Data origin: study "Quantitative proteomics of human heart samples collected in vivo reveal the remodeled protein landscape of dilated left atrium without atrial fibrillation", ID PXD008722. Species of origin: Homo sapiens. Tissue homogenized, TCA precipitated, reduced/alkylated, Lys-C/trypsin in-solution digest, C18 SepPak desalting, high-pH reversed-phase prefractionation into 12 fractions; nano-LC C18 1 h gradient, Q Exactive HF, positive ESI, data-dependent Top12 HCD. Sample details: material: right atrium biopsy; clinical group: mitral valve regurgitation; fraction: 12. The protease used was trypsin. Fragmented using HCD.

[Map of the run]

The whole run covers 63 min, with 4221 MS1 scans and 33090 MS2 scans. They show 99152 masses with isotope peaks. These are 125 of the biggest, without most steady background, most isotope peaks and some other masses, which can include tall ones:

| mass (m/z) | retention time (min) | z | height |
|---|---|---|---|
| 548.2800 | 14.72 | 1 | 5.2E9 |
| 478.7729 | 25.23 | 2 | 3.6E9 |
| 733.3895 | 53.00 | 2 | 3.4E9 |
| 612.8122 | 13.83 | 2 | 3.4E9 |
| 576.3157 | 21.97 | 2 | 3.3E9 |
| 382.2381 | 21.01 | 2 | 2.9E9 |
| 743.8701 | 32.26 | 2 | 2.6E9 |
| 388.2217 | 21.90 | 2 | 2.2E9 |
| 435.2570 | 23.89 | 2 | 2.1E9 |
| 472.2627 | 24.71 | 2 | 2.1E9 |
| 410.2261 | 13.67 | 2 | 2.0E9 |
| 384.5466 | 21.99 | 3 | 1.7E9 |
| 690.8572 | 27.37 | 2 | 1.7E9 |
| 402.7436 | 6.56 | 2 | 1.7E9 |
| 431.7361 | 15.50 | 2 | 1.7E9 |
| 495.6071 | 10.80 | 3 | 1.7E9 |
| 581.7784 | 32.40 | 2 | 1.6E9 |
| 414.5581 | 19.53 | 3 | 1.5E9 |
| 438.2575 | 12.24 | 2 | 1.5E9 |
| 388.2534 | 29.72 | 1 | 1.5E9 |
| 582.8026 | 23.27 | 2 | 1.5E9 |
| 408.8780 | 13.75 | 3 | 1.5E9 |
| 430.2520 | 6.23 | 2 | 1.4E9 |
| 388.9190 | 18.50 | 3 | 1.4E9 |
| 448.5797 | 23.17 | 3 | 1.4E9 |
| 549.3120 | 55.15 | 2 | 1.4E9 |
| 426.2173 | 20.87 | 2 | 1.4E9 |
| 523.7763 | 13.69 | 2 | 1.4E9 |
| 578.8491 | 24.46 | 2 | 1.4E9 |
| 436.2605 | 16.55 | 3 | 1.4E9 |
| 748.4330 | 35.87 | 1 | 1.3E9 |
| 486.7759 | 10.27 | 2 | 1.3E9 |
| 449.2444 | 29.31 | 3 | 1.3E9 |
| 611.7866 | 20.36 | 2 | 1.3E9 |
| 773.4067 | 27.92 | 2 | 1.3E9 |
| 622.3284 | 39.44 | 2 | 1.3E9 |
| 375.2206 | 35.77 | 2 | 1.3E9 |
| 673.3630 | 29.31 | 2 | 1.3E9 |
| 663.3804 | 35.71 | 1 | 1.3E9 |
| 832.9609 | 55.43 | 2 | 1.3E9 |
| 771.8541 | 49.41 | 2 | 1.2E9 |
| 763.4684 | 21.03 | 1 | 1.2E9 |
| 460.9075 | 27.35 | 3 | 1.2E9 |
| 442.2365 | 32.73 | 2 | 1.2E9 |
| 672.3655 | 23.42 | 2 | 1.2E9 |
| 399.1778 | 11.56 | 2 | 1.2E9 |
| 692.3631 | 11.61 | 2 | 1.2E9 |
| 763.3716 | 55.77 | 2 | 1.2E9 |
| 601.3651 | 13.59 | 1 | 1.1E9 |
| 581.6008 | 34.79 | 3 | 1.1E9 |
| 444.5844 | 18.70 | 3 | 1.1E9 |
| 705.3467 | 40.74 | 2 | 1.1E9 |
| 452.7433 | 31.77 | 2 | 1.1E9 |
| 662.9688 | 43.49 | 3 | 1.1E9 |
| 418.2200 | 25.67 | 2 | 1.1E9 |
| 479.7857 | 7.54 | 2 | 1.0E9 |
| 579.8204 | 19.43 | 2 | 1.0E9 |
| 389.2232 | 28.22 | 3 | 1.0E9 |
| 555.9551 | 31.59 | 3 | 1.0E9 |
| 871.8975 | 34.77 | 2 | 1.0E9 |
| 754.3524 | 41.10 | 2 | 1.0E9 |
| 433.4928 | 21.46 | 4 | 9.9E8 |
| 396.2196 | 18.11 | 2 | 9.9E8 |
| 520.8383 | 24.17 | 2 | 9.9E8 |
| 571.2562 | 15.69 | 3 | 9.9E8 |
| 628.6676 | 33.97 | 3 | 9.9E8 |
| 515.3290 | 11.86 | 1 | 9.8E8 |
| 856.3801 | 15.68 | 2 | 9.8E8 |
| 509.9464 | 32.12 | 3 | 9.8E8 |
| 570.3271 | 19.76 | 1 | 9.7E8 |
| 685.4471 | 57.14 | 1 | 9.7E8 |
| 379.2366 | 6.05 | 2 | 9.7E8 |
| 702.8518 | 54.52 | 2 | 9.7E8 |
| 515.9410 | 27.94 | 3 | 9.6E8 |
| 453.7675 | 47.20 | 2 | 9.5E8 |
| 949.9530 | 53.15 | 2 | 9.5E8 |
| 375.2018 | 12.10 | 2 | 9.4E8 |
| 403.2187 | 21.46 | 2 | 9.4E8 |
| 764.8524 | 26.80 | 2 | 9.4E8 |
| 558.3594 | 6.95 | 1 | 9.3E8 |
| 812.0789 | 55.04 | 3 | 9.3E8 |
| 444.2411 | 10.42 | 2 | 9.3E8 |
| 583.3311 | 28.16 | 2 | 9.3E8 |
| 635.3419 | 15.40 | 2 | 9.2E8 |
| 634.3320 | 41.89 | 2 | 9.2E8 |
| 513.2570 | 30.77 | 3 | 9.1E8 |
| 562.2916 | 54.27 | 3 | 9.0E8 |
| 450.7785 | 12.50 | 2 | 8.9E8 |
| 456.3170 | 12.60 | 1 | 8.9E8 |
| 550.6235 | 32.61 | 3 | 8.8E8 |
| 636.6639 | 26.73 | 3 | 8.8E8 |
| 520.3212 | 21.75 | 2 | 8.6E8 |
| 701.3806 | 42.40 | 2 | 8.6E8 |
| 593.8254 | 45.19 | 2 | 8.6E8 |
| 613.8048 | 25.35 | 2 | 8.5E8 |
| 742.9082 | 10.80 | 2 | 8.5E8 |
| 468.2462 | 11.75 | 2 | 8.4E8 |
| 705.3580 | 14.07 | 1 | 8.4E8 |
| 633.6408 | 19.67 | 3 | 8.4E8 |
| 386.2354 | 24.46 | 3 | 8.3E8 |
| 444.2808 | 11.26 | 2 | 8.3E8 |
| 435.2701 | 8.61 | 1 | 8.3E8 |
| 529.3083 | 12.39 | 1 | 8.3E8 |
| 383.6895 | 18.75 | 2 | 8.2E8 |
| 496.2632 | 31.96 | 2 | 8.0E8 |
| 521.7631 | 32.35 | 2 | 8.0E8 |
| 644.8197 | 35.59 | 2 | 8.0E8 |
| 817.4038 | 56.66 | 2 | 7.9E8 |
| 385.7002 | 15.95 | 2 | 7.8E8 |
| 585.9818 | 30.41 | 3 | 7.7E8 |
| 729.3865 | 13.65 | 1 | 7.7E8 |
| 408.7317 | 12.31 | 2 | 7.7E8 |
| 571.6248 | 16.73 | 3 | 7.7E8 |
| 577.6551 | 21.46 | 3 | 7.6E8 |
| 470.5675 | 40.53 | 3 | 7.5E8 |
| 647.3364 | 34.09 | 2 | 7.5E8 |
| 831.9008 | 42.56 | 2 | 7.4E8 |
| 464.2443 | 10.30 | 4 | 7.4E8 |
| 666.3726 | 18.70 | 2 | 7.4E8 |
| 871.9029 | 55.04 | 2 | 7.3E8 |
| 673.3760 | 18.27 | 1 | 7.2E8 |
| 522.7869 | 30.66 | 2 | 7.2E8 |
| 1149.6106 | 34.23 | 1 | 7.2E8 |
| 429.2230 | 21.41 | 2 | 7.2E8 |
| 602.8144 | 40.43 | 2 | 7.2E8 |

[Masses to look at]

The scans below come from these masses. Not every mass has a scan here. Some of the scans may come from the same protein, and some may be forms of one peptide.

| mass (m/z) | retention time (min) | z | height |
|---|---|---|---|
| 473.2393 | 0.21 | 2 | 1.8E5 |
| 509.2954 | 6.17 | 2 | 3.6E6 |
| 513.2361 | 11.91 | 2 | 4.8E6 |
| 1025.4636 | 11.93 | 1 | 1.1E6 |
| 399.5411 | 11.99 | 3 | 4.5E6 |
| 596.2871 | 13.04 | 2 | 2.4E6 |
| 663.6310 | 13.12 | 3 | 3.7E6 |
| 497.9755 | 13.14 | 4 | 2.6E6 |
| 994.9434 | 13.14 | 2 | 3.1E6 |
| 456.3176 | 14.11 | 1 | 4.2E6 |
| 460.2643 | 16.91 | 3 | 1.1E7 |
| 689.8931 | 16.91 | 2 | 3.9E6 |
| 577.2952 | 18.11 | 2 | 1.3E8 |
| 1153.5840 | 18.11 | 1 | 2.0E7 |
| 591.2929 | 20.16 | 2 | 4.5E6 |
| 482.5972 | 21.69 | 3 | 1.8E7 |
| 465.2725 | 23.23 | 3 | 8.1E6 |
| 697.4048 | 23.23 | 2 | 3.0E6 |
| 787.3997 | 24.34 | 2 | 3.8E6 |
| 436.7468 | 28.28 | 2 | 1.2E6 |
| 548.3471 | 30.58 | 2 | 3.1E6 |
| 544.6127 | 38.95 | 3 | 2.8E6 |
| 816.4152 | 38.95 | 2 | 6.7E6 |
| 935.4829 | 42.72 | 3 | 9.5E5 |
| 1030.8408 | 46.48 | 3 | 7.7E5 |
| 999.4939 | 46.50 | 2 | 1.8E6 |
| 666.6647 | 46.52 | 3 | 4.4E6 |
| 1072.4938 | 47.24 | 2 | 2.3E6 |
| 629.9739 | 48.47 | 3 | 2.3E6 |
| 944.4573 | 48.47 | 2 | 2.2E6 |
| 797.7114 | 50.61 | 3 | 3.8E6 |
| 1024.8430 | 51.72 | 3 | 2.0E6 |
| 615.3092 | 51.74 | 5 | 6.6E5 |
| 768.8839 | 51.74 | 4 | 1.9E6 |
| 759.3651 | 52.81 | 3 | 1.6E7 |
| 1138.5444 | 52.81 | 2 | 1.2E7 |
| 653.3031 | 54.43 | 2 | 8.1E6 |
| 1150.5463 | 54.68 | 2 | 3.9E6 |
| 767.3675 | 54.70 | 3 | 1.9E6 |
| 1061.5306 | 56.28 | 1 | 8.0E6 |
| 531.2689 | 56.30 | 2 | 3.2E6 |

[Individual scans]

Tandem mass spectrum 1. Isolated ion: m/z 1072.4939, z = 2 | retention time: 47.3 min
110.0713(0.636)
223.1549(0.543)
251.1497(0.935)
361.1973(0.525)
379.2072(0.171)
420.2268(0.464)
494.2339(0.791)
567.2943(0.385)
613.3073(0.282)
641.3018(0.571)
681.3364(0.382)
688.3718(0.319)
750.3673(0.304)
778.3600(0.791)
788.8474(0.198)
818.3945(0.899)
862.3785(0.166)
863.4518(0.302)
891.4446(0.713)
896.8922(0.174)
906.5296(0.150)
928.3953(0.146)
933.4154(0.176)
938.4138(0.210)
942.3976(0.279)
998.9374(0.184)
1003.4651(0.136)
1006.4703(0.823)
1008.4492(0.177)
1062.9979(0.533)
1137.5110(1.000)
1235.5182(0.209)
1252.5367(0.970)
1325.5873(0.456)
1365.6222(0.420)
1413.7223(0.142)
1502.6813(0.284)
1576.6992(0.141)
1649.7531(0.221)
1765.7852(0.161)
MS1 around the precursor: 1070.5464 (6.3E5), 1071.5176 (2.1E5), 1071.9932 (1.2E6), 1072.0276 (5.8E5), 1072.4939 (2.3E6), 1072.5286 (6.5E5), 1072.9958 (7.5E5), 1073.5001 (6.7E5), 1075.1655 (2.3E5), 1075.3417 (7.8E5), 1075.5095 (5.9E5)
Match: HLQDFHLN[Deamidated]GFDHNFC[Carbamidomethyl]LK with an M+1 precursor (highly likely)
From: Galactose mutarotase (GALM, Q96C23)
Ions assigned:
110.0713  immonium H
223.1549  a2
251.1497  b2
361.1973  b3-H2O
379.2072  b3
420.2268  y3
494.2339  b4
567.2943  y4
613.3073  a5
641.3018  b5
681.3364  y5
750.3673  a6
778.3600  b6
788.8474  b13++
818.3945  y6
862.3785  b14++
863.4518  a7
891.4446  b7
933.4154  y7
938.4138  y15-NH3++
942.3976  b15++
998.9374  b16++
1003.4651  y16++
1006.4703  b8
1137.5110  y9
1235.5182  y10-NH3
1252.5367  y10
1325.5873  b11
1365.6222  y11
1502.6813  y12
1576.6992  b13
1649.7531  y13

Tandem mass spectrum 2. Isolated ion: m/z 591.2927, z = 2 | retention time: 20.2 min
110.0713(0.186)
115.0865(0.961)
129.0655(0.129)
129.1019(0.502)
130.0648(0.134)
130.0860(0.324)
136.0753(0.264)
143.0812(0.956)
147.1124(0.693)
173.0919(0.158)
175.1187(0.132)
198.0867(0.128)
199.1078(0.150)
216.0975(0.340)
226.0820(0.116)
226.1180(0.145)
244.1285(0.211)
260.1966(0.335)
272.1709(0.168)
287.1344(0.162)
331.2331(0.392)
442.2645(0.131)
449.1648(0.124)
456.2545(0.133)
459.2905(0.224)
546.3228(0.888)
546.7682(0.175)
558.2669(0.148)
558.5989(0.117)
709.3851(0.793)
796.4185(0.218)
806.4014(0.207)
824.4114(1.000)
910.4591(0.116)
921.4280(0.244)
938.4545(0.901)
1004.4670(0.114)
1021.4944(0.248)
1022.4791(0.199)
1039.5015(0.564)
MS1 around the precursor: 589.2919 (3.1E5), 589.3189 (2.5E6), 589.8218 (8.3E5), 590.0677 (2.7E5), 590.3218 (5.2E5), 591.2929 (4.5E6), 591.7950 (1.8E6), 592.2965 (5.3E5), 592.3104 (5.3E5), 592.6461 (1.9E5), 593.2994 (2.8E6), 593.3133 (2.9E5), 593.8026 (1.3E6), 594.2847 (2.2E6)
Match: AATNS[Formyl]YSQALK (highly likely)
From: Protein unc-45 homolog B (UNC45B, Q8IWX7)
Ions assigned:
115.0865  a2
129.1019  y1-H2O
130.0860  y1-NH3
136.0753  immonium Y
143.0812  b2
147.1124  y1
173.0919  AT internal
198.0867  TN-H2O internal
216.0975  TN internal
226.1180  b3-H2O
244.1285  b3
260.1966  y2
287.1344  ATN internal
331.2331  y3
442.2645  y4-NH3
459.2905  y4
546.3228  y5
546.7682  y10-H2O++
709.3851  y6
806.4014  y7-H2O
824.4114  y7
921.4280  y8-NH3
938.4545  y8
1021.4944  y9-H2O
1022.4791  y9-NH3
1039.5015  y9

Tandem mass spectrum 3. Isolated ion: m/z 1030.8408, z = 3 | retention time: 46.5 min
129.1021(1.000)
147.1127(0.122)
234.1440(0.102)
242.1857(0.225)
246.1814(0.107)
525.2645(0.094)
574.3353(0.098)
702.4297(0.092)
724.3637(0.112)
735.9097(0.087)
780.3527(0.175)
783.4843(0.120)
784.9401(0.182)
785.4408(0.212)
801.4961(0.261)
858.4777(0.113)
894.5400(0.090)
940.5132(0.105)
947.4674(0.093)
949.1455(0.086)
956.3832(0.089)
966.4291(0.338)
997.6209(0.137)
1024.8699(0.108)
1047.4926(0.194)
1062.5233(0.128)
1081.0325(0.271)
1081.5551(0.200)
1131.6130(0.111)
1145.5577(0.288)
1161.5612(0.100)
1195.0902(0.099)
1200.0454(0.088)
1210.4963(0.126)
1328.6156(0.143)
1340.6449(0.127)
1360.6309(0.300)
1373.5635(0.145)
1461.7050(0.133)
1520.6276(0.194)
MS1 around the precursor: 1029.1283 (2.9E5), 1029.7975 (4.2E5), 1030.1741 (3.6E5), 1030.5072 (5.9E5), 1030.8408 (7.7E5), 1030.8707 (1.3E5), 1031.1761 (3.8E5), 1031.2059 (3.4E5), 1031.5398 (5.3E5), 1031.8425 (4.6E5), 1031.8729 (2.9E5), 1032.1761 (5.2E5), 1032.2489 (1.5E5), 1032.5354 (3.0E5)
Match: LKKPDQAIKGDQFVFYEDWGENM[Oxidation]VSK with an M+2 precursor (highly likely)
From: Acylamino-acid-releasing enzyme (APEH, P13798)
Ions assigned:
129.1021  y1-H2O
147.1127  y1
234.1440  y2
242.1857  b2
525.2645  PDQAI internal
780.3527  y7
784.9401  b14++
785.4408  b14++ isotope
858.4777  b15++
894.5400  b8
966.4291  y8
1210.4963  y10
1373.5635  y11
1520.6276  y12

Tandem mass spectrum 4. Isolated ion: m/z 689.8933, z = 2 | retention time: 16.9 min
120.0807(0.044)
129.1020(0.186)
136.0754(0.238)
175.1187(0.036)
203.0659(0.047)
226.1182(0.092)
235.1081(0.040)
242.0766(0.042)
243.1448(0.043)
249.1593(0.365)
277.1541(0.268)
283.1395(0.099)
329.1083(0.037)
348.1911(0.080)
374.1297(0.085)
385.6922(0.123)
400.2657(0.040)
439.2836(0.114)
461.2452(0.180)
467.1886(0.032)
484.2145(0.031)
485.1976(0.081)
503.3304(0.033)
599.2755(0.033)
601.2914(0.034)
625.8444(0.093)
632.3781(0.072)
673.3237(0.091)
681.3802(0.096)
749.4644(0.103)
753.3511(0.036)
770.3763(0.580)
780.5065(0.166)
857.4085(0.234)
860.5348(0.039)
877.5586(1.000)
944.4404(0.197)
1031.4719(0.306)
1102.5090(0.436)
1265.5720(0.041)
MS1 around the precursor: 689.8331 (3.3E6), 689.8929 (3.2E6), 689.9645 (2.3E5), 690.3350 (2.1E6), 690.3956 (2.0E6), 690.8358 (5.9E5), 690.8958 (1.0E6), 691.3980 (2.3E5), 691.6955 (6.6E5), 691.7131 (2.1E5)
Match: DSGNKPPGLLPRK (almost certain)
From: Glutathione S-transferase kappa 1 (GSTK1, Q9Y2Q3)
Ions assigned:
129.1020  y1-H2O
203.0659  b2
242.0766  b3-H2O
374.1297  b4
400.2657  y3
439.2836  y8++
484.2145  b5-H2O
485.1976  b5-NH3
503.3304  y9++
599.2755  b6
632.3781  y12++
681.3802  p-NH3++
753.3511  b8
780.5065  y7
860.5348  y8-NH3
877.5586  y8
Likely interfering peptide: IYASSSPPDTGQR, 2+, precursor 689.83. Ions: y1 175.1187, b2 277.1541, b3 348.1911, y4 461.2452, y6 673.3237, y7 770.3763, y8 857.4085, y9 944.4404, y10 1031.4719, y11 1102.5090, y12 1265.5720

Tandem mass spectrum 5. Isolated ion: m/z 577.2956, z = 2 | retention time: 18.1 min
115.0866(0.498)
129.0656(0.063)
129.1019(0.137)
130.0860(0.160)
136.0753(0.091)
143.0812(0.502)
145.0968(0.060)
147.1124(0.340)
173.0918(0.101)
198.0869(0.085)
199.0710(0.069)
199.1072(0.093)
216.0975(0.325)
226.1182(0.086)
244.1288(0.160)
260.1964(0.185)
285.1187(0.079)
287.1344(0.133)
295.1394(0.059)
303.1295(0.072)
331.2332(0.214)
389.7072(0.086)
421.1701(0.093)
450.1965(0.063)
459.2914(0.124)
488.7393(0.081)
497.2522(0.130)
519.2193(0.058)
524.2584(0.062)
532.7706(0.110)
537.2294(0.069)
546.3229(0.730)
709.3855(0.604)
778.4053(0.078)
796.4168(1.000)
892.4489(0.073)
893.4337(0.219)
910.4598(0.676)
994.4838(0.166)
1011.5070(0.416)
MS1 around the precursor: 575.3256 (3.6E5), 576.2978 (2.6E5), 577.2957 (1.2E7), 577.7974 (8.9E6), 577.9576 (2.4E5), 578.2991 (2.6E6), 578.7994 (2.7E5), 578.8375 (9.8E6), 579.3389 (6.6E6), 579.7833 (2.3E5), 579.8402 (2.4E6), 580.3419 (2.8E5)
Against scan 2, this peptide measures about 27.99 Da lighter. Recurring here: that scan's b2, b3, y1, y2, y3, y4, y5 and y6. Shifted by that mass: that scan's y7 to 796.4168, y8 to 910.4598, y9 to 1011.5070.
Match: AATNSYSQALK (almost certain)
From: Protein unc-45 homolog B (UNC45B, Q8IWX7)
Ions assigned:
115.0866  a2
129.1019  y1-H2O
130.0860  y1-NH3
136.0753  immonium Y
143.0812  b2
145.0968  AT-CO internal
147.1124  y1
173.0918  AT internal
198.0869  TN-H2O internal
216.0975  TN internal
226.1182  b3-H2O
244.1288  b3
260.1964  y2
285.1187  TNS-H2O internal
287.1344  ATN internal
303.1295  TNS internal
331.2332  y3
389.7072  y7-H2O++
450.1965  YSQA internal
459.2914  y4
497.2522  y9-H2O++
532.7706  y10-H2O++
546.3229  y5
709.3855  y6
778.4053  y7-H2O
796.4168  y7
892.4489  y8-H2O
893.4337  y8-NH3
910.4598  y8
994.4838  y9-NH3
1011.5070  y9

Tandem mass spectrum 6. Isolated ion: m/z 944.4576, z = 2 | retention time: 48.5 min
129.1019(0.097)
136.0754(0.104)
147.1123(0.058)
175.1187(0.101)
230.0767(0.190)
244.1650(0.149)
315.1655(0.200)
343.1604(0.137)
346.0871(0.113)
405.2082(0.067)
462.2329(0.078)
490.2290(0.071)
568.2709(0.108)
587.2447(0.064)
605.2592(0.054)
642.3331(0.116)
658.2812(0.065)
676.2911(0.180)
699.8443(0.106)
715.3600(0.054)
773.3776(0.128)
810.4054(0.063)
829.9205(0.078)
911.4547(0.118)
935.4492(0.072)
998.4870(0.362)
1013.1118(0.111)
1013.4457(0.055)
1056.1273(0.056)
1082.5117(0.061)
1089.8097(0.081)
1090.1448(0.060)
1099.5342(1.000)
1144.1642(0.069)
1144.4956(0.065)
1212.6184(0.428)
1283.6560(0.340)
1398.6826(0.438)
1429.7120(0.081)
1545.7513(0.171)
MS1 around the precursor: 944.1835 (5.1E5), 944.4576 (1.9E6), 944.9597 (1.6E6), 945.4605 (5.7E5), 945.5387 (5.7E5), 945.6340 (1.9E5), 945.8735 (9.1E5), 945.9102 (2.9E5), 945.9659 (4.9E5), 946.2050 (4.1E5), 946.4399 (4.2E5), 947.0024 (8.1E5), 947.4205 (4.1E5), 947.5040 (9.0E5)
Match: GGDLFDAITSTNKYTER (almost certain)
From: Serine/threonine-protein kinase DCLK1 (DCLK1, O15075)
Ions assigned:
136.0754  immonium Y
175.1187  y1
230.0767  b3
315.1655  a4
343.1604  b4
405.2082  y3
462.2329  a5
490.2290  b5
568.2709  y4
587.2447  b6-H2O
605.2592  b6
642.3331  y11++
658.2812  b7-H2O
676.2911  b7
699.8443  y12++
773.3776  y13++
810.4054  y6
829.9205  y14++
911.4547  y7
935.4492  p-H2O++
998.4870  y8
1082.5117  y9-NH3
1099.5342  y9
1212.6184  y10
1283.6560  y11
1398.6826  y12
1545.7513  y13

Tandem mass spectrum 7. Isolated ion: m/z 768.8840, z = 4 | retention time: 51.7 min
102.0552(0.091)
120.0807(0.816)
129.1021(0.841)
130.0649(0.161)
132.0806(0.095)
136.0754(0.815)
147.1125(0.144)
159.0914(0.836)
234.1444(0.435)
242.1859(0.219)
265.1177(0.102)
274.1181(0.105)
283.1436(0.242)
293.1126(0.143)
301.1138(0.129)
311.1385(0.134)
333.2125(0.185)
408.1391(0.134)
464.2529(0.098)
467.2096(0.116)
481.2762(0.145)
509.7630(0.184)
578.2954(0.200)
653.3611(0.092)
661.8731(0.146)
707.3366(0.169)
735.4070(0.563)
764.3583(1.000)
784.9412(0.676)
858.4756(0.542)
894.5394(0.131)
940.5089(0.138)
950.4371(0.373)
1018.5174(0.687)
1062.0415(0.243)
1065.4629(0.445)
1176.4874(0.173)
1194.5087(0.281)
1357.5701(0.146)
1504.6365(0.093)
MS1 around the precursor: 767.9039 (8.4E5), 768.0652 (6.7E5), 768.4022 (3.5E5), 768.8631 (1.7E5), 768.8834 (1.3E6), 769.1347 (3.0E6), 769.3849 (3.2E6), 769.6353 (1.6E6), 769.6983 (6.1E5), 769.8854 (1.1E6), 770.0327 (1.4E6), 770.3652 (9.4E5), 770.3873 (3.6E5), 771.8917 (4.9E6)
Match: LKKPDQAIKGDQFVFYEDWGENMVSK (almost certain)
From: Acylamino-acid-releasing enzyme (APEH, P13798)
Ions assigned:
102.0552  immonium E
120.0807  immonium F
129.1021  y1-H2O
136.0754  immonium Y
147.1125  y1
159.0914  immonium W
234.1444  y2
242.1859  b2
265.1177  YE-CO internal
283.1436  FY-CO internal
293.1126  YE internal
301.1138  GDQ internal
311.1385  FY internal
333.2125  y3
408.1391  YED internal
464.2529  y4
467.2096  y8-NH3++
578.2954  y5
653.3611  b12-NH3++
661.8731  b12++
707.3366  y6
735.4070  b13++
764.3583  y7
784.9412  b14++
858.4756  b15++
894.5394  b8
950.4371  y8
1062.0415  b18++
1065.4629  y9
1176.4874  y10-H2O
1194.5087  y10
1357.5701  y11
1504.6365  y12

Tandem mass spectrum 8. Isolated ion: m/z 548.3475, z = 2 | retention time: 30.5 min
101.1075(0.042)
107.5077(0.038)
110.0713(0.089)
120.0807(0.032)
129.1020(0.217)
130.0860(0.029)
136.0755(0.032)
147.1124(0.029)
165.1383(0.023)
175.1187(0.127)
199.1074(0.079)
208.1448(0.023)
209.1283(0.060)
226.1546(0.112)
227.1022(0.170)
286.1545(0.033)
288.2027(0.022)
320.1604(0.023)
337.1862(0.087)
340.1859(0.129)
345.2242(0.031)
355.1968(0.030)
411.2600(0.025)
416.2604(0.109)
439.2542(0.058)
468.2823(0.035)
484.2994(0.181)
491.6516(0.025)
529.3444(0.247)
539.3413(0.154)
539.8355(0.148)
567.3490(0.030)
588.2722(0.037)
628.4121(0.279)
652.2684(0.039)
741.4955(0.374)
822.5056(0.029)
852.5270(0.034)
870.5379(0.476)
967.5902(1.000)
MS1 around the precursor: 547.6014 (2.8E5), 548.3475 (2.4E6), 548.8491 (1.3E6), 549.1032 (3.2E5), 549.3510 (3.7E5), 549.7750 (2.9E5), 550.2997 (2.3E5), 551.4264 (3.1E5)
Match: KPELVLAAVR (almost certain)
From: Protein unc-45 homolog B (UNC45B, Q8IWX7)
Ions assigned:
101.1075  a1
175.1187  y1
199.1074  PE-CO internal
208.1448  b2-H2O
209.1283  b2-NH3
226.1546  b2
227.1022  PE internal
337.1862  b3-H2O
340.1859  PEL internal
345.2242  y3
355.1968  b3
416.2604  y4
439.2542  PELV internal
468.2823  b4
484.2994  y9++
529.3444  y5
539.3413  p-H2O++
539.8355  p-NH3++
567.3490  b5
628.4121  y6
741.4955  y7
822.5056  b8
852.5270  y8-H2O
870.5379  y8
967.5902  y9

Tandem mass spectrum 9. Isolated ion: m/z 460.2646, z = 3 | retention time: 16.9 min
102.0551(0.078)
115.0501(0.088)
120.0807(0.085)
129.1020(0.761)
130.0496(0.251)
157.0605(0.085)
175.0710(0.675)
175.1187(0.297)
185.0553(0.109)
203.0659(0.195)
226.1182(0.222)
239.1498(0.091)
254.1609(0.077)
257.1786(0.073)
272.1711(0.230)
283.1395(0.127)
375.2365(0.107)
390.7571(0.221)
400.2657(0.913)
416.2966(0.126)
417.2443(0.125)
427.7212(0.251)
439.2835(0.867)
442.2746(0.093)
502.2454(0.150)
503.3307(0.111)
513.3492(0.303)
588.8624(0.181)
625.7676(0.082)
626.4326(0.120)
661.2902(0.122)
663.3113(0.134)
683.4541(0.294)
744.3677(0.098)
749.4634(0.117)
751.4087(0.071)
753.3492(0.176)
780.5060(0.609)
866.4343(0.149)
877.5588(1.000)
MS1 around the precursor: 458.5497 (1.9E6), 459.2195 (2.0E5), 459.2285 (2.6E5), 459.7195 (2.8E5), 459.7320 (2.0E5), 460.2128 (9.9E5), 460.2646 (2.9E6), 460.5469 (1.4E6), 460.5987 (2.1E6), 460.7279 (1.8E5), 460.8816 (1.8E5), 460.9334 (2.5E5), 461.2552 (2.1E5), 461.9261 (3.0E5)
The same neutral mass as scan 4, at another charge and at about the same time. The peaks in common include that scan's b2, b8, y3, y7, y8, y8++ and y9++.
Match: DSGNKPPGLLPRK (almost certain)
From: Glutathione S-transferase kappa 1 (GSTK1, Q9Y2Q3)
Ions assigned:
129.1020  y1-H2O
175.0710  a2
185.0553  b2-H2O
203.0659  b2
254.1609  PR internal
257.1786  y4++
390.7571  y7++
400.2657  y3
439.2835  y8++
503.3307  y9++
513.3492  y4
588.8624  y11++
626.4326  y5
683.4541  y6
753.3492  b8
780.5060  y7
866.4343  b9
877.5588  y8

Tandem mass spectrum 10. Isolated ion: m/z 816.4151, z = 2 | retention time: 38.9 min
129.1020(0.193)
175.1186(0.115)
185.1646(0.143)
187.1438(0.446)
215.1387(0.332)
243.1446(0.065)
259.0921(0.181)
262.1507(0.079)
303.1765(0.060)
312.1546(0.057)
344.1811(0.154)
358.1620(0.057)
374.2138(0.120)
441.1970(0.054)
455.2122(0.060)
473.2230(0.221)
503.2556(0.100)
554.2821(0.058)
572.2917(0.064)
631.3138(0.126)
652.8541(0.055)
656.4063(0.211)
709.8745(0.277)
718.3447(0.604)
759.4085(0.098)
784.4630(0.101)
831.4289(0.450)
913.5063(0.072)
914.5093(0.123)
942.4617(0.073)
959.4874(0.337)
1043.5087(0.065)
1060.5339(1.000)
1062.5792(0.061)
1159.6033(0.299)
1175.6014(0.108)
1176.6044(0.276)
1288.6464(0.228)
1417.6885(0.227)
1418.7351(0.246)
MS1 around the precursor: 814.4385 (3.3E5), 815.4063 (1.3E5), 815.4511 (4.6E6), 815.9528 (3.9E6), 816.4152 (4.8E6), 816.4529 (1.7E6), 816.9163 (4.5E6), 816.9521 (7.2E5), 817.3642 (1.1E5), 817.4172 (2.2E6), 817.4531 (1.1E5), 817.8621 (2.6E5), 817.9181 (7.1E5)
Match: TLQ[Deamidated]EVTQLSQEAQR (almost certain)
From: Trifunctional enzyme subunit alpha, mitochondrial (HADHA, P40939)
Ions assigned:
175.1186  y1
187.1438  a2
215.1387  b2
259.0921  Q[Deamidated]E internal
303.1765  y2
344.1811  b3
358.1620  Q[Deamidated]EV internal
374.2138  y3
455.2122  b4-H2O
473.2230  b4
503.2556  y4
554.2821  b5-H2O
572.2917  b5
631.3138  y5
718.3447  y6
831.4289  y7
942.4617  y8-NH3
959.4874  y8
1043.5087  y9-NH3
1060.5339  y9
1159.6033  y10
1288.6464  y11
1417.6885  y12

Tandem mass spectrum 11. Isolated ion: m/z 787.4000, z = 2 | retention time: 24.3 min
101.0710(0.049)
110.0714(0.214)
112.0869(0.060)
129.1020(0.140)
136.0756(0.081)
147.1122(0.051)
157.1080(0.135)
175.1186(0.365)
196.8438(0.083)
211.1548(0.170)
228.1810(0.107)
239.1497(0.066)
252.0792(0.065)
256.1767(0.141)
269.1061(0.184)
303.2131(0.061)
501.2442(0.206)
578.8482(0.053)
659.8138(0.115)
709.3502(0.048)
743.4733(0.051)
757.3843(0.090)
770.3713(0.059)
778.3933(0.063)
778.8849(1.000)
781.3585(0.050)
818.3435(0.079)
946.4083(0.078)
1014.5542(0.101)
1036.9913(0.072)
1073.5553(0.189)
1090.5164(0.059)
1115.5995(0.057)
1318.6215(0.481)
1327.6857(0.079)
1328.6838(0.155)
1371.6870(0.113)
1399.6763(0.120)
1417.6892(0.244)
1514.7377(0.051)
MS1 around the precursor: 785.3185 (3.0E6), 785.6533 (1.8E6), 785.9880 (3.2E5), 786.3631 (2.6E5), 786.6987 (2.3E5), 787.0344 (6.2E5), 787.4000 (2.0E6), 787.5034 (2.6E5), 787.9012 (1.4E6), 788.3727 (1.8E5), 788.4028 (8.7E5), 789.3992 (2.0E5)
Match: RVPFKQGMEYYR (almost certain)
From: Acylamino-acid-releasing enzyme (APEH, P13798)
Ions assigned:
101.0710  immonium Q
112.0869  immonium R-NH3
136.0756  immonium Y
157.1080  y1-H2O
175.1186  y1
228.1810  a2
239.1497  b2-NH3
256.1767  b2
501.2442  y3
659.8138  y10++
709.3502  y11++
778.3933  p-H2O++
778.8849  p-NH3++
818.3435  y6
946.4083  y7
1073.5553  b9
1318.6215  y10
1371.6870  a11
1399.6763  b11
1417.6892  y11

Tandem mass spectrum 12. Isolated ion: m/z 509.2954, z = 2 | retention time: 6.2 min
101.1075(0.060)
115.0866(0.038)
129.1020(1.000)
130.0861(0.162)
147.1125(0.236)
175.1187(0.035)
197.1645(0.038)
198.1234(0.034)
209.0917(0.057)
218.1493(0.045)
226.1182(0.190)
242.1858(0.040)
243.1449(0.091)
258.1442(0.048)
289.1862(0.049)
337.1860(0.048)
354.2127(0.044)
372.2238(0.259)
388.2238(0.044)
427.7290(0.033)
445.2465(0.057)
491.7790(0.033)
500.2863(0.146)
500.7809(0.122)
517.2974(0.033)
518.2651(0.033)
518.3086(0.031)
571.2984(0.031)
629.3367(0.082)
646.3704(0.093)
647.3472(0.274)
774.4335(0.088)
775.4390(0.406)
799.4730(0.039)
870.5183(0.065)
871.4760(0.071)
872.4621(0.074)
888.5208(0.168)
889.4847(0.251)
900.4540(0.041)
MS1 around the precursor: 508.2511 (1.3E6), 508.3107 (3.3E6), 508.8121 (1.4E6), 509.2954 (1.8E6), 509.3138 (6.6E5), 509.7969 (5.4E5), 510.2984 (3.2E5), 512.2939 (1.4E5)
Match: KNKFGAPQK (almost certain)
From: Trifunctional enzyme subunit alpha, mitochondrial (HADHA, P40939)
Ions assigned:
101.1075  a1
129.1020  y1-H2O
130.0861  y1-NH3
147.1125  y1
226.1182  b2-NH3
243.1449  b2
258.1442  y2-NH3
354.2127  b3-NH3
372.2238  y3
388.2238  y7++
427.7290  b8-NH3++
445.2465  y8++
500.2863  y5
500.7809  p-NH3++
518.3086  b4
629.3367  b6-NH3
646.3704  b6
647.3472  y6
775.4390  y7
871.4760  b8
872.4621  y8-NH3
889.4847  y8

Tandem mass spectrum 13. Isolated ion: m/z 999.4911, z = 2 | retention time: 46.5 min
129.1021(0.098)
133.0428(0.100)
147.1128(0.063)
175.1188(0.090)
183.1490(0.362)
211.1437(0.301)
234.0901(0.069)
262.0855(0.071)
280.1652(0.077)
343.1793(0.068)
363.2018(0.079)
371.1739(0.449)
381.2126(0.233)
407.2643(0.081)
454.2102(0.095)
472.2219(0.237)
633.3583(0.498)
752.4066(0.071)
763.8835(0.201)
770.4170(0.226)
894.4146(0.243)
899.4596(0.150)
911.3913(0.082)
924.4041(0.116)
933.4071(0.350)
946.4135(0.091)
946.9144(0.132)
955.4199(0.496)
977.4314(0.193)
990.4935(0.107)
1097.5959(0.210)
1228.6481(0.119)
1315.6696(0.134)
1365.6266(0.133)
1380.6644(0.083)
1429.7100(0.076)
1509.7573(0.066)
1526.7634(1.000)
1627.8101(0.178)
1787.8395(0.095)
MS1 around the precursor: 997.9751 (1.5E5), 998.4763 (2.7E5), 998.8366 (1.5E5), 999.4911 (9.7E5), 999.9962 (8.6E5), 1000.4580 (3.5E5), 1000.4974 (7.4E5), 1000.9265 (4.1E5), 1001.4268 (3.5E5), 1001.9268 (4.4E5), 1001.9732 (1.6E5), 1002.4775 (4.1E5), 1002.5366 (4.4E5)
Match: PLC[Carbamidomethyl]TPNSMVVEHPEFLK (almost certain)
From: a variant or close relative of Gelsolin (GSN, P06396)
Ions assigned:
129.1021  y1-H2O
133.0428  immonium C(cam)
147.1128  y1
183.1490  a2
211.1437  b2
234.0901  C[Carbamidomethyl]T-CO internal
262.0855  C[Carbamidomethyl]T internal
343.1793  a3
371.1739  b3
407.2643  y3
454.2102  b4-H2O
472.2219  b4
633.3583  y5
752.4066  y6-H2O
763.8835  y13++
770.4170  y6
899.4596  y7
990.4935  p-H2O++
1097.5959  y9
1315.6696  y11
1365.6266  b12
1429.7100  y12
1526.7634  y13
1627.8101  y14
1787.8395  y15

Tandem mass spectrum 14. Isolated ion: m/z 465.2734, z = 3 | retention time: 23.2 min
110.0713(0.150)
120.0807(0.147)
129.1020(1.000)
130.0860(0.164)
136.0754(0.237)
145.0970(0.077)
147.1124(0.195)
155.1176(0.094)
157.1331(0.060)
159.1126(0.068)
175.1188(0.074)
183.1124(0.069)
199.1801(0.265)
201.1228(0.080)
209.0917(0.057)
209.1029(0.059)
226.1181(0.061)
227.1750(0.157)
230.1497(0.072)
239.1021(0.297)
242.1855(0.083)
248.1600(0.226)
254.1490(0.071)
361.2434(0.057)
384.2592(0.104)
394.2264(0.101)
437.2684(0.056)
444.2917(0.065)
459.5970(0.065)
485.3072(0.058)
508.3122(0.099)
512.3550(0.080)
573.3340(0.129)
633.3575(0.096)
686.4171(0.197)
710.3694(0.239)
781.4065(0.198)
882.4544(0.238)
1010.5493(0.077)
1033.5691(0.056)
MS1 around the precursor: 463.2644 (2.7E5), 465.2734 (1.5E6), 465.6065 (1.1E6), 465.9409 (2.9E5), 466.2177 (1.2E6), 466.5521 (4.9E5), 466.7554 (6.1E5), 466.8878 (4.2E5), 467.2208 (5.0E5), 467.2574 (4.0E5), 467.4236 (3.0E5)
Match: KAALKTASDFITK (almost certain)
From: Gelsolin (GSN, P06396)
Ions assigned:
120.0807  immonium F
129.1020  y1-H2O
130.0860  y1-NH3
147.1124  y1
183.1124  b2-NH3
230.1497  y2-H2O
248.1600  y2
254.1490  b3-NH3
361.2434  y3
384.2592  b4
459.5970  p-NH3+++
508.3122  y4
512.3550  b5
633.3575  y12++
710.3694  y6
781.4065  y7
882.4544  y8
1010.5493  y9
1033.5691  b10

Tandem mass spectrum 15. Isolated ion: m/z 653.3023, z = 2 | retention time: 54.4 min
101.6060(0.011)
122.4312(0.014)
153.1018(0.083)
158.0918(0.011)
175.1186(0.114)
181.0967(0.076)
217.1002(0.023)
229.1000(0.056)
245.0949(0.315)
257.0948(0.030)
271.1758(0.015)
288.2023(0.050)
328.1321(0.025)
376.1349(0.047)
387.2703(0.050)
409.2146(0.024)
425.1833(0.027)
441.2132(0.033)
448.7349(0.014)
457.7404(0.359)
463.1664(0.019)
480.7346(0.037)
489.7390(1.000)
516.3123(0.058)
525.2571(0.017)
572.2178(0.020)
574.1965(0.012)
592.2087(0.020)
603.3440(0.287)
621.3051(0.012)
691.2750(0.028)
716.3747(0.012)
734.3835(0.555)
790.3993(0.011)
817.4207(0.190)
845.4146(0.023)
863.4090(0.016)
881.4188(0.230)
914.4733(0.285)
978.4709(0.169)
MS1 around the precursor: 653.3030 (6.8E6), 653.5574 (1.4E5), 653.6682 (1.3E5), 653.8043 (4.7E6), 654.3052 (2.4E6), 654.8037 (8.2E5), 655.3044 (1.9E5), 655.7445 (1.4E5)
Match: C[Pyro-carbamidomethyl]LAPM[Oxidation]MSEVIR (more likely than not)
From: Trifunctional enzyme subunit alpha, mitochondrial (HADHA, P40939), if the peptide is right
Ions assigned:
158.0918  y1-NH3
175.1186  y1
217.1002  PM[Oxidation]-CO internal
229.1000  a2
245.0949  PM[Oxidation] internal
257.0948  b2
271.1758  y2-NH3
288.2023  y2
328.1321  b3
376.1349  PM[Oxidation]M internal
387.2703  y3
409.2146  y7-CH4SO++
425.1833  b4
441.2132  y7++
457.7404  y8-CH4SO++
463.1664  PM[Oxidation]MS internal
480.7346  y8-H2O++
489.7390  y8++
516.3123  y4
525.2571  y9++
572.2178  b5
592.2087  PM[Oxidation]MSE internal
603.3440  y5
621.3051  p-CH4SO++
691.2750  PM[Oxidation]MSEV internal
716.3747  y6-H2O
734.3835  y6
817.4207  y7-CH4SO
863.4090  y7-H2O
881.4188  y7
914.4733  y8-CH4SO
978.4709  y8

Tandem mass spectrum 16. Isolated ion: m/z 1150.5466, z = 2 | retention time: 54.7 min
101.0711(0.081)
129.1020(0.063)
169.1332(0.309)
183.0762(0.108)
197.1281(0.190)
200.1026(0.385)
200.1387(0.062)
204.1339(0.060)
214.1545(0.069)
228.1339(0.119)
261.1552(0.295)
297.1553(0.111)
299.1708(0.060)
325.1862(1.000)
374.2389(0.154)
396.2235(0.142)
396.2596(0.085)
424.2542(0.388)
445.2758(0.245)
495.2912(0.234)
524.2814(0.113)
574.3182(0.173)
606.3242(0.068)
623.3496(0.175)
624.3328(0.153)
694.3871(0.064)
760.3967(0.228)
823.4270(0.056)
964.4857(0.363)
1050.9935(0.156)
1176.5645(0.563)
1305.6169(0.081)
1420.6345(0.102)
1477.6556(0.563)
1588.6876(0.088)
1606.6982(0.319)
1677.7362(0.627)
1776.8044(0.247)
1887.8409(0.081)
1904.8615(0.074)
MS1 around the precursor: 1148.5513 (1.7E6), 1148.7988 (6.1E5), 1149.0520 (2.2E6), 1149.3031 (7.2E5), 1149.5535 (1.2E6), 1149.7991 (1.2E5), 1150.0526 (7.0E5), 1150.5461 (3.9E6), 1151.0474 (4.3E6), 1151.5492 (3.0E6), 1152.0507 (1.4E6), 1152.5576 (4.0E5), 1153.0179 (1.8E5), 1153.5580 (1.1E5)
Match: AQPVQVAEGS[Formyl]EPDGFWEALGGK (highly likely)
From: Gelsolin (GSN, P06396)
Ions assigned:
101.0711  immonium Q
129.1020  y1-H2O
169.1332  PV-CO internal
183.0762  b2-NH3
197.1281  PV internal
200.1026  b2
200.1387  VQ-CO internal
204.1339  y2
228.1339  VQ internal
261.1552  y3
297.1553  b3
299.1708  QVA internal
325.1862  QPV internal
374.2389  y4
396.2235  b4
424.2542  PVQV internal
445.2758  y5
495.2912  PVQVA internal
524.2814  b5
574.3182  y6
606.3242  b6-NH3
623.3496  b6
624.3328  PVQVAE internal
694.3871  b7
760.3967  y7
823.4270  b8
964.4857  y9
1050.9935  y20++
1176.5645  y11
1305.6169  y12
1420.6345  y13
1477.6556  y14
1588.6876  y15-H2O
1606.6982  y15
1677.7362  y16
1776.8044  y17
1887.8409  y18-NH3
1904.8615  y18

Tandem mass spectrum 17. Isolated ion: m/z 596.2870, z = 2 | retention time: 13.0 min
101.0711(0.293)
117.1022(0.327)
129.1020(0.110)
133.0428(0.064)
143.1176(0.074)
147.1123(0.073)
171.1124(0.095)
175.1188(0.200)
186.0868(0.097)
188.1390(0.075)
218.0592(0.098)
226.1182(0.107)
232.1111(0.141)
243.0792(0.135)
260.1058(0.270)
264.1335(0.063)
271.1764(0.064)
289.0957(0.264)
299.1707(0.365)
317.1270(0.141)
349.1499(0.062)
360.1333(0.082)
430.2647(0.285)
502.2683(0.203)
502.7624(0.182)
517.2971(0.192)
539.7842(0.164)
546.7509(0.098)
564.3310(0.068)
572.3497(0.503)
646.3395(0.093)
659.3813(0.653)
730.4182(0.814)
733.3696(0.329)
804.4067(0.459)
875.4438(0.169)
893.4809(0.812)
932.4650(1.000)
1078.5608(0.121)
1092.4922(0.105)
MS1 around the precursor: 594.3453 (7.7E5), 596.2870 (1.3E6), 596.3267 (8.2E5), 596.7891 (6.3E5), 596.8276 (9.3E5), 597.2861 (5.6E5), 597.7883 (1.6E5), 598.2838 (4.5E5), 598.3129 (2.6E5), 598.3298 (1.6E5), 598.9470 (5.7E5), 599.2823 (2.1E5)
Match: VC[Carbamidomethyl]GAASESPSVK (almost certain)
From: Oxidoreductase NAD-binding domain-containing protein 1 (OXNAD1, Q96HP4)
Ions assigned:
129.1020  y1-H2O
133.0428  immonium C(cam)
147.1123  y1
232.1111  a2
260.1058  b2
289.0957  C[Carbamidomethyl]GA internal
317.1270  b3
360.1333  C[Carbamidomethyl]GAA internal
430.2647  y4
517.2971  y5
546.7509  y11++
646.3395  y6
733.3696  y7
804.4067  y8
875.4438  y9
932.4650  y10
1092.4922  y11
Likely interfering peptide: LGQYASPTAKR, 2+, precursor 596.33. Ions: b2 171.1124, y1 175.1188, b3 299.1707, y5 572.3497, y6 659.3813, y7 730.4182, y8 893.4809, y10 1078.5608

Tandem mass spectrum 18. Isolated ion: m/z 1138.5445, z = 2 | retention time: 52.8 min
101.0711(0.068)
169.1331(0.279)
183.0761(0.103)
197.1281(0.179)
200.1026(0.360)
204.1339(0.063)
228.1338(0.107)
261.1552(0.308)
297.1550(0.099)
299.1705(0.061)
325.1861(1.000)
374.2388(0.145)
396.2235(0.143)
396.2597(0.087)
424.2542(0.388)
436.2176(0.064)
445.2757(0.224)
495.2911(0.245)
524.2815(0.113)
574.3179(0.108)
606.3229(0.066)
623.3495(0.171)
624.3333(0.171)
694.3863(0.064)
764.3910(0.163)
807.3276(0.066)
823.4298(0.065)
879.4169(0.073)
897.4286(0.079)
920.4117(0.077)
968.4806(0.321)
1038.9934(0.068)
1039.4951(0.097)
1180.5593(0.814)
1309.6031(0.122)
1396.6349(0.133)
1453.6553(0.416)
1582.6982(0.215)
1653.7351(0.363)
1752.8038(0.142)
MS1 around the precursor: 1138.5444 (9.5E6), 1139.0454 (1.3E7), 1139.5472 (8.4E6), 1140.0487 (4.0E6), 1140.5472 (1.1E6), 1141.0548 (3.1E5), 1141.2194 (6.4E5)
Against scan 16, the neutral mass is about 24.00 Da lighter. Recurring here: scan 16's b6, b7, b8, y2, y3, y4, y5 and y6. Moved by the same mass: that scan's y13 to 1396.6349, y14 to 1453.6553, y15 to 1582.6982, y16 to 1653.7351, y17 to 1752.8038.
Match: AQPVQVAEGSEPDGFW[Trp->Kynurenin]EALGGK (highly likely)
From: Gelsolin (GSN, P06396)
Ions assigned:
101.0711  immonium Q
169.1331  PV-CO internal
183.0761  b2-NH3
197.1281  PV internal
200.1026  b2
204.1339  y2
228.1338  VQ internal
261.1552  y3
297.1550  b3
299.1705  QVA internal
325.1861  QPV internal
374.2388  y4
396.2235  b4
424.2542  PVQV internal
445.2757  y5
495.2911  PVQVA internal
524.2815  b5
574.3179  y6
606.3229  b6-NH3
623.3495  b6
624.3333  PVQVAE internal
694.3863  b7
764.3910  y7
823.4298  b8
968.4806  y9
1038.9934  y20++
1039.4951  y20++ isotope
1180.5593  y11
1309.6031  y12
1396.6349  y13
1453.6553  y14
1582.6982  y15
1653.7351  y16
1752.8038  y17

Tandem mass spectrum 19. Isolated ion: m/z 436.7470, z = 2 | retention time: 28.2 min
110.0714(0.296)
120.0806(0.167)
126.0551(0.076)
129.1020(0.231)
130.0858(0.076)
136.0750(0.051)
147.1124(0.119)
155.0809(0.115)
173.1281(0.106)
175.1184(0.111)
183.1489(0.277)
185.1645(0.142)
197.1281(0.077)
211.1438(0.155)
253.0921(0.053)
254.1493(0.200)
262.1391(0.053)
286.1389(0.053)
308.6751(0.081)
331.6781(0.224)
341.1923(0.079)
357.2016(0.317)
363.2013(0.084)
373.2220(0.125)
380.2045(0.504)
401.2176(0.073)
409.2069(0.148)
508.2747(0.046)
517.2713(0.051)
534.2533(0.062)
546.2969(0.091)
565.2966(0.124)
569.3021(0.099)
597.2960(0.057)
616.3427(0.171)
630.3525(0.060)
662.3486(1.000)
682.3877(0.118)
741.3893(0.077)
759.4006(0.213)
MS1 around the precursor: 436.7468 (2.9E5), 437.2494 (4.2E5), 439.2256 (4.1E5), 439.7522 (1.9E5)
Match: no reliable match

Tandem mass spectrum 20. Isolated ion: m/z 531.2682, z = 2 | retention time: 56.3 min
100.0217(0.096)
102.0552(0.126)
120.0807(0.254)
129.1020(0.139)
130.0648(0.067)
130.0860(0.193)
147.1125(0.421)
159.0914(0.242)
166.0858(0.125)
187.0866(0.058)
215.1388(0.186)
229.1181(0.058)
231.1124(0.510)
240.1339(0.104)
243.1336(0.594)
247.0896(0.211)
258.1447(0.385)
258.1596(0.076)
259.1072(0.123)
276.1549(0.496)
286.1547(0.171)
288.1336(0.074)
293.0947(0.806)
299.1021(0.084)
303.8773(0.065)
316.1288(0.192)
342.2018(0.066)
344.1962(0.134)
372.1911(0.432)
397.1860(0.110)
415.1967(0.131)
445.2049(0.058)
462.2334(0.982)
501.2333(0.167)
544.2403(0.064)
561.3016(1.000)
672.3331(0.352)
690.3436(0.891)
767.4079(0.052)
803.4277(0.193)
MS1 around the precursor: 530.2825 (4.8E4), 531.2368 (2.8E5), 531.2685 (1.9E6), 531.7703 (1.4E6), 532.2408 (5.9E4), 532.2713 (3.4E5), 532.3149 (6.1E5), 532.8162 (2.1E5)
Match: [Gln->pyro-Glu]-QFLEVWEK (almost certain)
From: Acylamino-acid-releasing enzyme (APEH, P13798)
Ions assigned:
102.0552  immonium E
120.0807  immonium F
129.1020  y1-H2O
130.0860  y1-NH3
147.1125  y1
159.0914  immonium W
215.1388  LE-CO internal
229.1181  EV internal
231.1124  a2
243.1336  LE internal
258.1447  y2-H2O
258.1596  VW-CO internal
259.1072  b2
276.1549  y2
286.1547  VW internal
288.1336  WE-CO internal
316.1288  WE internal
342.2018  LEV internal
344.1962  a3
372.1911  b3
397.1860  EVW-H2O internal
415.1967  EVW internal
445.2049  y3-NH3
462.2334  y3
501.2333  b4
544.2403  EVWE internal
561.3016  y4
672.3331  y5-H2O
690.3436  y5
803.4277  y6

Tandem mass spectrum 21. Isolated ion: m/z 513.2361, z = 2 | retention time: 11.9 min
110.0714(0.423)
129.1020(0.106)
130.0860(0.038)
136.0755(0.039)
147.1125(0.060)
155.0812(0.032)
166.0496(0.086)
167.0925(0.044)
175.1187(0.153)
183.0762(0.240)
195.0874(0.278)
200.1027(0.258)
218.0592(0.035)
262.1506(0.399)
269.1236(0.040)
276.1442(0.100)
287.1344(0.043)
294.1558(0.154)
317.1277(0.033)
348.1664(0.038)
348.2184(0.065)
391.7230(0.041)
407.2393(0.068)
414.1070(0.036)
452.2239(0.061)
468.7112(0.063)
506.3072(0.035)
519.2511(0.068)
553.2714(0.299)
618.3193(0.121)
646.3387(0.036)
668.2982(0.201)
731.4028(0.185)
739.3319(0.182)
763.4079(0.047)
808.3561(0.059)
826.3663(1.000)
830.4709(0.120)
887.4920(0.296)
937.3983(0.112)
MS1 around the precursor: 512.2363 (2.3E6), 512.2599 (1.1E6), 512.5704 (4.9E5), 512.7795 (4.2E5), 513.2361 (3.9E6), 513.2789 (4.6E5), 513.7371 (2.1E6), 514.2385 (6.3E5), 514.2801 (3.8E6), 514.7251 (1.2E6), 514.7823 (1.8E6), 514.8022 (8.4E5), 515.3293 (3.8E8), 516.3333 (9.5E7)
Match: AQSADTSW[Trp->Kynurenin]R (highly likely)
From: Nestin (NES, P48681)
Ions assigned:
175.1187  y1
183.0762  b2-NH3
200.1027  b2
269.1236  b3-H2O
287.1344  b3
348.1664  y2-NH3
452.2239  y3
468.7112  y8-H2O++
553.2714  y4
668.2982  y5
739.3319  y6
808.3561  y7-H2O
826.3663  y7
937.3983  y8-NH3

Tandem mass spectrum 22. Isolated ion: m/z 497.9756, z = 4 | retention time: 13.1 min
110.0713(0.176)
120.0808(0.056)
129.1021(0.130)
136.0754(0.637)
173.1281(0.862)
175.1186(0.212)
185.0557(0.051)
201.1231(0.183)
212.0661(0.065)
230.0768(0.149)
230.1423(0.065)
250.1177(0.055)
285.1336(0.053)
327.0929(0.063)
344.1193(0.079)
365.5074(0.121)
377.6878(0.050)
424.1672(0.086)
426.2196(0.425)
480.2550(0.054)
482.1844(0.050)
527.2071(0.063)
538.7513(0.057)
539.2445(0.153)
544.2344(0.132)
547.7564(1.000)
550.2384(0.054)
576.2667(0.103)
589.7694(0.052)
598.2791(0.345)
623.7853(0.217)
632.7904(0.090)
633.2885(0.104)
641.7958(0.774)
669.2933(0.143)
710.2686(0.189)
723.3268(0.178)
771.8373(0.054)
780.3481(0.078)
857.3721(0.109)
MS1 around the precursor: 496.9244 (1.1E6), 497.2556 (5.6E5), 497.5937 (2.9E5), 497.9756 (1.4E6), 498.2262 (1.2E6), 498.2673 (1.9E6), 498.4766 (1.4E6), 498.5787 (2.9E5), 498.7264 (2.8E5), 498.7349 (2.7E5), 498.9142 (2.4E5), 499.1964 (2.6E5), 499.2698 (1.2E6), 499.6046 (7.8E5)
Match: SLDNNYSTPNERGDHNR (almost certain)
From: Catenin delta-1 (CTNND1, O60716)
Ions assigned:
110.0713  immonium H
136.0754  immonium Y
173.1281  a2
175.1186  y1
201.1231  b2
230.0768  DN internal
344.1193  DNN internal
365.5074  y9+++
377.6878  y6++
426.2196  y3
527.2071  b5-NH3
538.7513  y9-H2O++
539.2445  y9-NH3++
544.2344  b5
547.7564  y9++
589.7694  y10-NH3++
632.7904  y11-H2O++
633.2885  y11-NH3++
641.7958  y11++
669.2933  PNERGD internal
723.3268  y12++
771.8373  y13-NH3++
780.3481  y13++

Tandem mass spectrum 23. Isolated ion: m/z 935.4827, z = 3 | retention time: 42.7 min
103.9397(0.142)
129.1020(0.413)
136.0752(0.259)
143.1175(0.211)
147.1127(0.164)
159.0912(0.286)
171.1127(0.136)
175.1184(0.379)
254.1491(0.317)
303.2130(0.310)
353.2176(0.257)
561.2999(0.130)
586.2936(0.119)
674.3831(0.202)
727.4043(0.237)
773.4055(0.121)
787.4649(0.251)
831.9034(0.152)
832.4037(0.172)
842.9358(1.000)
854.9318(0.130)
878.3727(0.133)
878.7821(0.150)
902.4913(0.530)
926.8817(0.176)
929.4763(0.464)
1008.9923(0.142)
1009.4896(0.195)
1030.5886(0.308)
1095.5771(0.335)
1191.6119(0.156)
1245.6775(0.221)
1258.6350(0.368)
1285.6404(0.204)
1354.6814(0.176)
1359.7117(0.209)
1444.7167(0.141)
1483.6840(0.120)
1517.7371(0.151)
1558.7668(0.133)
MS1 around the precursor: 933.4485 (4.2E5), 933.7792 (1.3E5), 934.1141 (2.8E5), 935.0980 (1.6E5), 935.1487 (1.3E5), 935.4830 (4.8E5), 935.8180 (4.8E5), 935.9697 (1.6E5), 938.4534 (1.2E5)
Match: AVTELGRPAAEYWNSQKDILEEKR with an M+1 precursor (almost certain)
From: HLA class II histocompatibility antigen, DP beta 1 chain (HLA-DPB1, P04440)
Ions assigned:
136.0752  immonium Y
143.1175  a2
159.0912  immonium W
171.1127  b2
175.1184  y1
254.1491  b3-H2O
303.2130  y2
561.2999  y4
674.3831  y5
727.4043  b7
773.4055  y12++
787.4649  y6
854.9318  y13++
902.4913  y7
929.4763  p-NH3+++
1008.9923  b18++
1009.4896  b18++ isotope
1030.5886  y8
1095.5771  b11
1245.6775  y10
1258.6350  b12
1359.7117  y11
1444.7167  b13
1558.7668  b14

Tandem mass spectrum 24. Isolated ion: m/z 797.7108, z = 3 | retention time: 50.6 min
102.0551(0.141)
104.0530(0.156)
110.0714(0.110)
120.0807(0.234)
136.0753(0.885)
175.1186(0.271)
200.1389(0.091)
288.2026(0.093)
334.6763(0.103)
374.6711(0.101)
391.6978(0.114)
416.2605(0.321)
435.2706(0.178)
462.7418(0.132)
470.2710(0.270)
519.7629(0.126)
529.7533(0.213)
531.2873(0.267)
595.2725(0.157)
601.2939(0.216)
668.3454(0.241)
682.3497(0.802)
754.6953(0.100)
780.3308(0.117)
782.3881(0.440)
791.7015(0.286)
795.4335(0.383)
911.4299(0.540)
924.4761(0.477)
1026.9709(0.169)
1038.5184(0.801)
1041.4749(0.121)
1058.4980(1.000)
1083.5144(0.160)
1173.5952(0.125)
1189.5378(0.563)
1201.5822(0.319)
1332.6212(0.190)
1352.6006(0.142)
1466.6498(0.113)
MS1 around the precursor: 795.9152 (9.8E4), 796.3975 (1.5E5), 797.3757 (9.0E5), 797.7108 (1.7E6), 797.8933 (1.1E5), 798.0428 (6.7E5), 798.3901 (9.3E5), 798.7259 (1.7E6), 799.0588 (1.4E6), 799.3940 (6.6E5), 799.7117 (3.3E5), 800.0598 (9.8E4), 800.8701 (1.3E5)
Match: ERALPDIENYMFENHDQLR with an M+1 precursor (almost certain)
From: Protein unc-45 homolog B (UNC45B, Q8IWX7)
Ions assigned:
102.0551  a1
104.0530  immonium M
110.0714  immonium H
120.0807  immonium F
136.0753  immonium Y
175.1186  y1
288.2026  y2
334.6763  y5++
391.6978  y6++
416.2605  y3
462.7418  b8++
470.2710  b4
519.7629  b9++
529.7533  y8++
531.2873  y4
595.2725  y9++
601.2939  b10++
668.3454  y5
682.3497  b6
782.3881  y6
791.7015  p-NH3+++
795.4335  b7
911.4299  y7
924.4761  b8
1038.5184  b9
1041.4749  y8-NH3
1058.4980  y8
1189.5378  y9
1201.5822  b10
1332.6212  b11
1352.6006  y10
1466.6498  y11

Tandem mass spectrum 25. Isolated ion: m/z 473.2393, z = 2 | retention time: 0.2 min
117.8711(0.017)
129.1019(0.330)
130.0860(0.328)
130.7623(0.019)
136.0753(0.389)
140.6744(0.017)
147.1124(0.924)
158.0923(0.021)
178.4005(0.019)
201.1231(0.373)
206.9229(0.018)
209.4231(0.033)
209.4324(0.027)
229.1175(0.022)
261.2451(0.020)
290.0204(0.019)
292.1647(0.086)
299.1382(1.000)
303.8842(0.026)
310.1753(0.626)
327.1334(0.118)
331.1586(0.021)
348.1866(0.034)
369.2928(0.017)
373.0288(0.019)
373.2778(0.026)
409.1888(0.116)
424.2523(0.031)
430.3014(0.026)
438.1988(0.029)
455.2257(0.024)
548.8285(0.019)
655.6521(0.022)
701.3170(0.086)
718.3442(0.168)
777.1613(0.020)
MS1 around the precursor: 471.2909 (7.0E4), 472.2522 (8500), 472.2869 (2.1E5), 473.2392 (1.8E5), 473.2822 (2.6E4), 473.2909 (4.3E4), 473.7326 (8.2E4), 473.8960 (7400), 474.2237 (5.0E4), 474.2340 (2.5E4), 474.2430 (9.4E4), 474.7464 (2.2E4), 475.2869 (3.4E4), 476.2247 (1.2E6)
Match: no reliable match

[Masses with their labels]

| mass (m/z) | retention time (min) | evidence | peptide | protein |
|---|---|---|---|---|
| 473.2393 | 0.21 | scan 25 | no label | - |
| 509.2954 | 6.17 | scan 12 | KNKFGAPQK | HADHA |
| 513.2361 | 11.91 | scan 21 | AQSADTSW[Trp->Kynurenin]R | NES |
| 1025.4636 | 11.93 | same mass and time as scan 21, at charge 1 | AQSADTSW[Trp->Kynurenin]R | NES |
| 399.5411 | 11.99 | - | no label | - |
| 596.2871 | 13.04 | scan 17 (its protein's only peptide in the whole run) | VC[Carbamidomethyl]GAASESPSVK | OXNAD1 (rests on one peptide) |
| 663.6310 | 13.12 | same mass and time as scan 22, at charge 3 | SLDNNYSTPNERGDHNR | CTNND1 |
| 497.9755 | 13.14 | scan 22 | SLDNNYSTPNERGDHNR | CTNND1 |
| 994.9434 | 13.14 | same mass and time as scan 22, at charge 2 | SLDNNYSTPNERGDHNR | CTNND1 |
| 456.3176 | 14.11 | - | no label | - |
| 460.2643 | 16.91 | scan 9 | DSGNKPPGLLPRK | GSTK1 |
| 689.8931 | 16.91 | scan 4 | DSGNKPPGLLPRK | GSTK1 |
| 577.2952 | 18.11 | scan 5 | AATNSYSQALK | UNC45B |
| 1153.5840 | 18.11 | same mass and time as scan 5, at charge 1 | AATNSYSQALK | UNC45B |
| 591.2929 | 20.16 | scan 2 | AATNS[Formyl]YSQALK | UNC45B |
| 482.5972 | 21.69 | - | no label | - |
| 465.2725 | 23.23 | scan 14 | KAALKTASDFITK | GSN |
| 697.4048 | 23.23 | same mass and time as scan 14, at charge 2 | KAALKTASDFITK | GSN |
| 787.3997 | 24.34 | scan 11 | RVPFKQGMEYYR | APEH |
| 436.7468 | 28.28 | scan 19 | no label | - |
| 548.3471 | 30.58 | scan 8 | KPELVLAAVR | UNC45B |
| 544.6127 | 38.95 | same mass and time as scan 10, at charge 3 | TLQ[Deamidated]EVTQLSQEAQR | HADHA |
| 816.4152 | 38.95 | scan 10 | TLQ[Deamidated]EVTQLSQEAQR | HADHA |
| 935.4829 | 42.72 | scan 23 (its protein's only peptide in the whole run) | AVTELGRPAAEYWNSQKDILEEKR with an M+1 precursor | HLA-DPB1 (rests on one peptide) |
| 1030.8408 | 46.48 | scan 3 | LKKPDQAIKGDQFVFYEDWGENM[Oxidation]VSK with an M+2 precursor | APEH |
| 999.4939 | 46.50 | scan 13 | PLC[Carbamidomethyl]TPNSMVVEHPEFLK | a variant or close relative of GSN |
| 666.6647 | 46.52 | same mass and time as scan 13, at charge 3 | PLC[Carbamidomethyl]TPNSMVVEHPEFLK | a variant or close relative of GSN |
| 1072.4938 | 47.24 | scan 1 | HLQDFHLN[Deamidated]GFDHNFC[Carbamidomethyl]LK with an M+1 precursor | GALM |
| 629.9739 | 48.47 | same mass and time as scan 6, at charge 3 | GGDLFDAITSTNKYTER | DCLK1 |
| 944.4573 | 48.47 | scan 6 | GGDLFDAITSTNKYTER | DCLK1 |
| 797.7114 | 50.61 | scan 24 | ERALPDIENYMFENHDQLR with an M+1 precursor | UNC45B |
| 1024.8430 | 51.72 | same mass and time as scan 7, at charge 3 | LKKPDQAIKGDQFVFYEDWGENMVSK | APEH |
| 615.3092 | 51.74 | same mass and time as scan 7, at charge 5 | LKKPDQAIKGDQFVFYEDWGENMVSK | APEH |
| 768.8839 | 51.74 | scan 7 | LKKPDQAIKGDQFVFYEDWGENMVSK | APEH |
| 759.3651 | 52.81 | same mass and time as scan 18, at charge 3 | AQPVQVAEGSEPDGFW[Trp->Kynurenin]EALGGK | GSN |
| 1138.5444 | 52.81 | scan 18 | AQPVQVAEGSEPDGFW[Trp->Kynurenin]EALGGK | GSN |
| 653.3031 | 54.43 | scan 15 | C[Pyro-carbamidomethyl]LAPM[Oxidation]MSEVIR (uncertain) | HADHA, if the peptide is right |
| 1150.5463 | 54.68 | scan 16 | AQPVQVAEGS[Formyl]EPDGFWEALGGK | GSN |
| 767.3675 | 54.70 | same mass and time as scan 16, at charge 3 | AQPVQVAEGS[Formyl]EPDGFWEALGGK | GSN |
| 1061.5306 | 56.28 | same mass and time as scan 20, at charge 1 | [Gln->pyro-Glu]-QFLEVWEK | APEH |
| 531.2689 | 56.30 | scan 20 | [Gln->pyro-Glu]-QFLEVWEK | APEH |

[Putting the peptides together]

- Scans 2, 5, 8 and 24: 3 peptides of Protein unc-45 homolog B (UNC45B, Q8IWX7). These scans cover residues 24-34, 192-201 and 760-778 of its 931 residues.
- Scans 3, 7, 11 and 20: 3 peptides of Acylamino-acid-releasing enzyme (APEH, P13798). These scans cover residues 119-126, 194-219 and 677-688 of its 732 residues.
- Scans 10 and 12: 2 peptides of Trifunctional enzyme subunit alpha, mitochondrial (HADHA, P40939). These scans cover residues 112-125 and 351-359 of its 763 residues. Scan 15 may belong here too.
- Scans 13, 14, 16 and 18: 3 peptides of Gelsolin (GSN, P06396) or of its close relatives.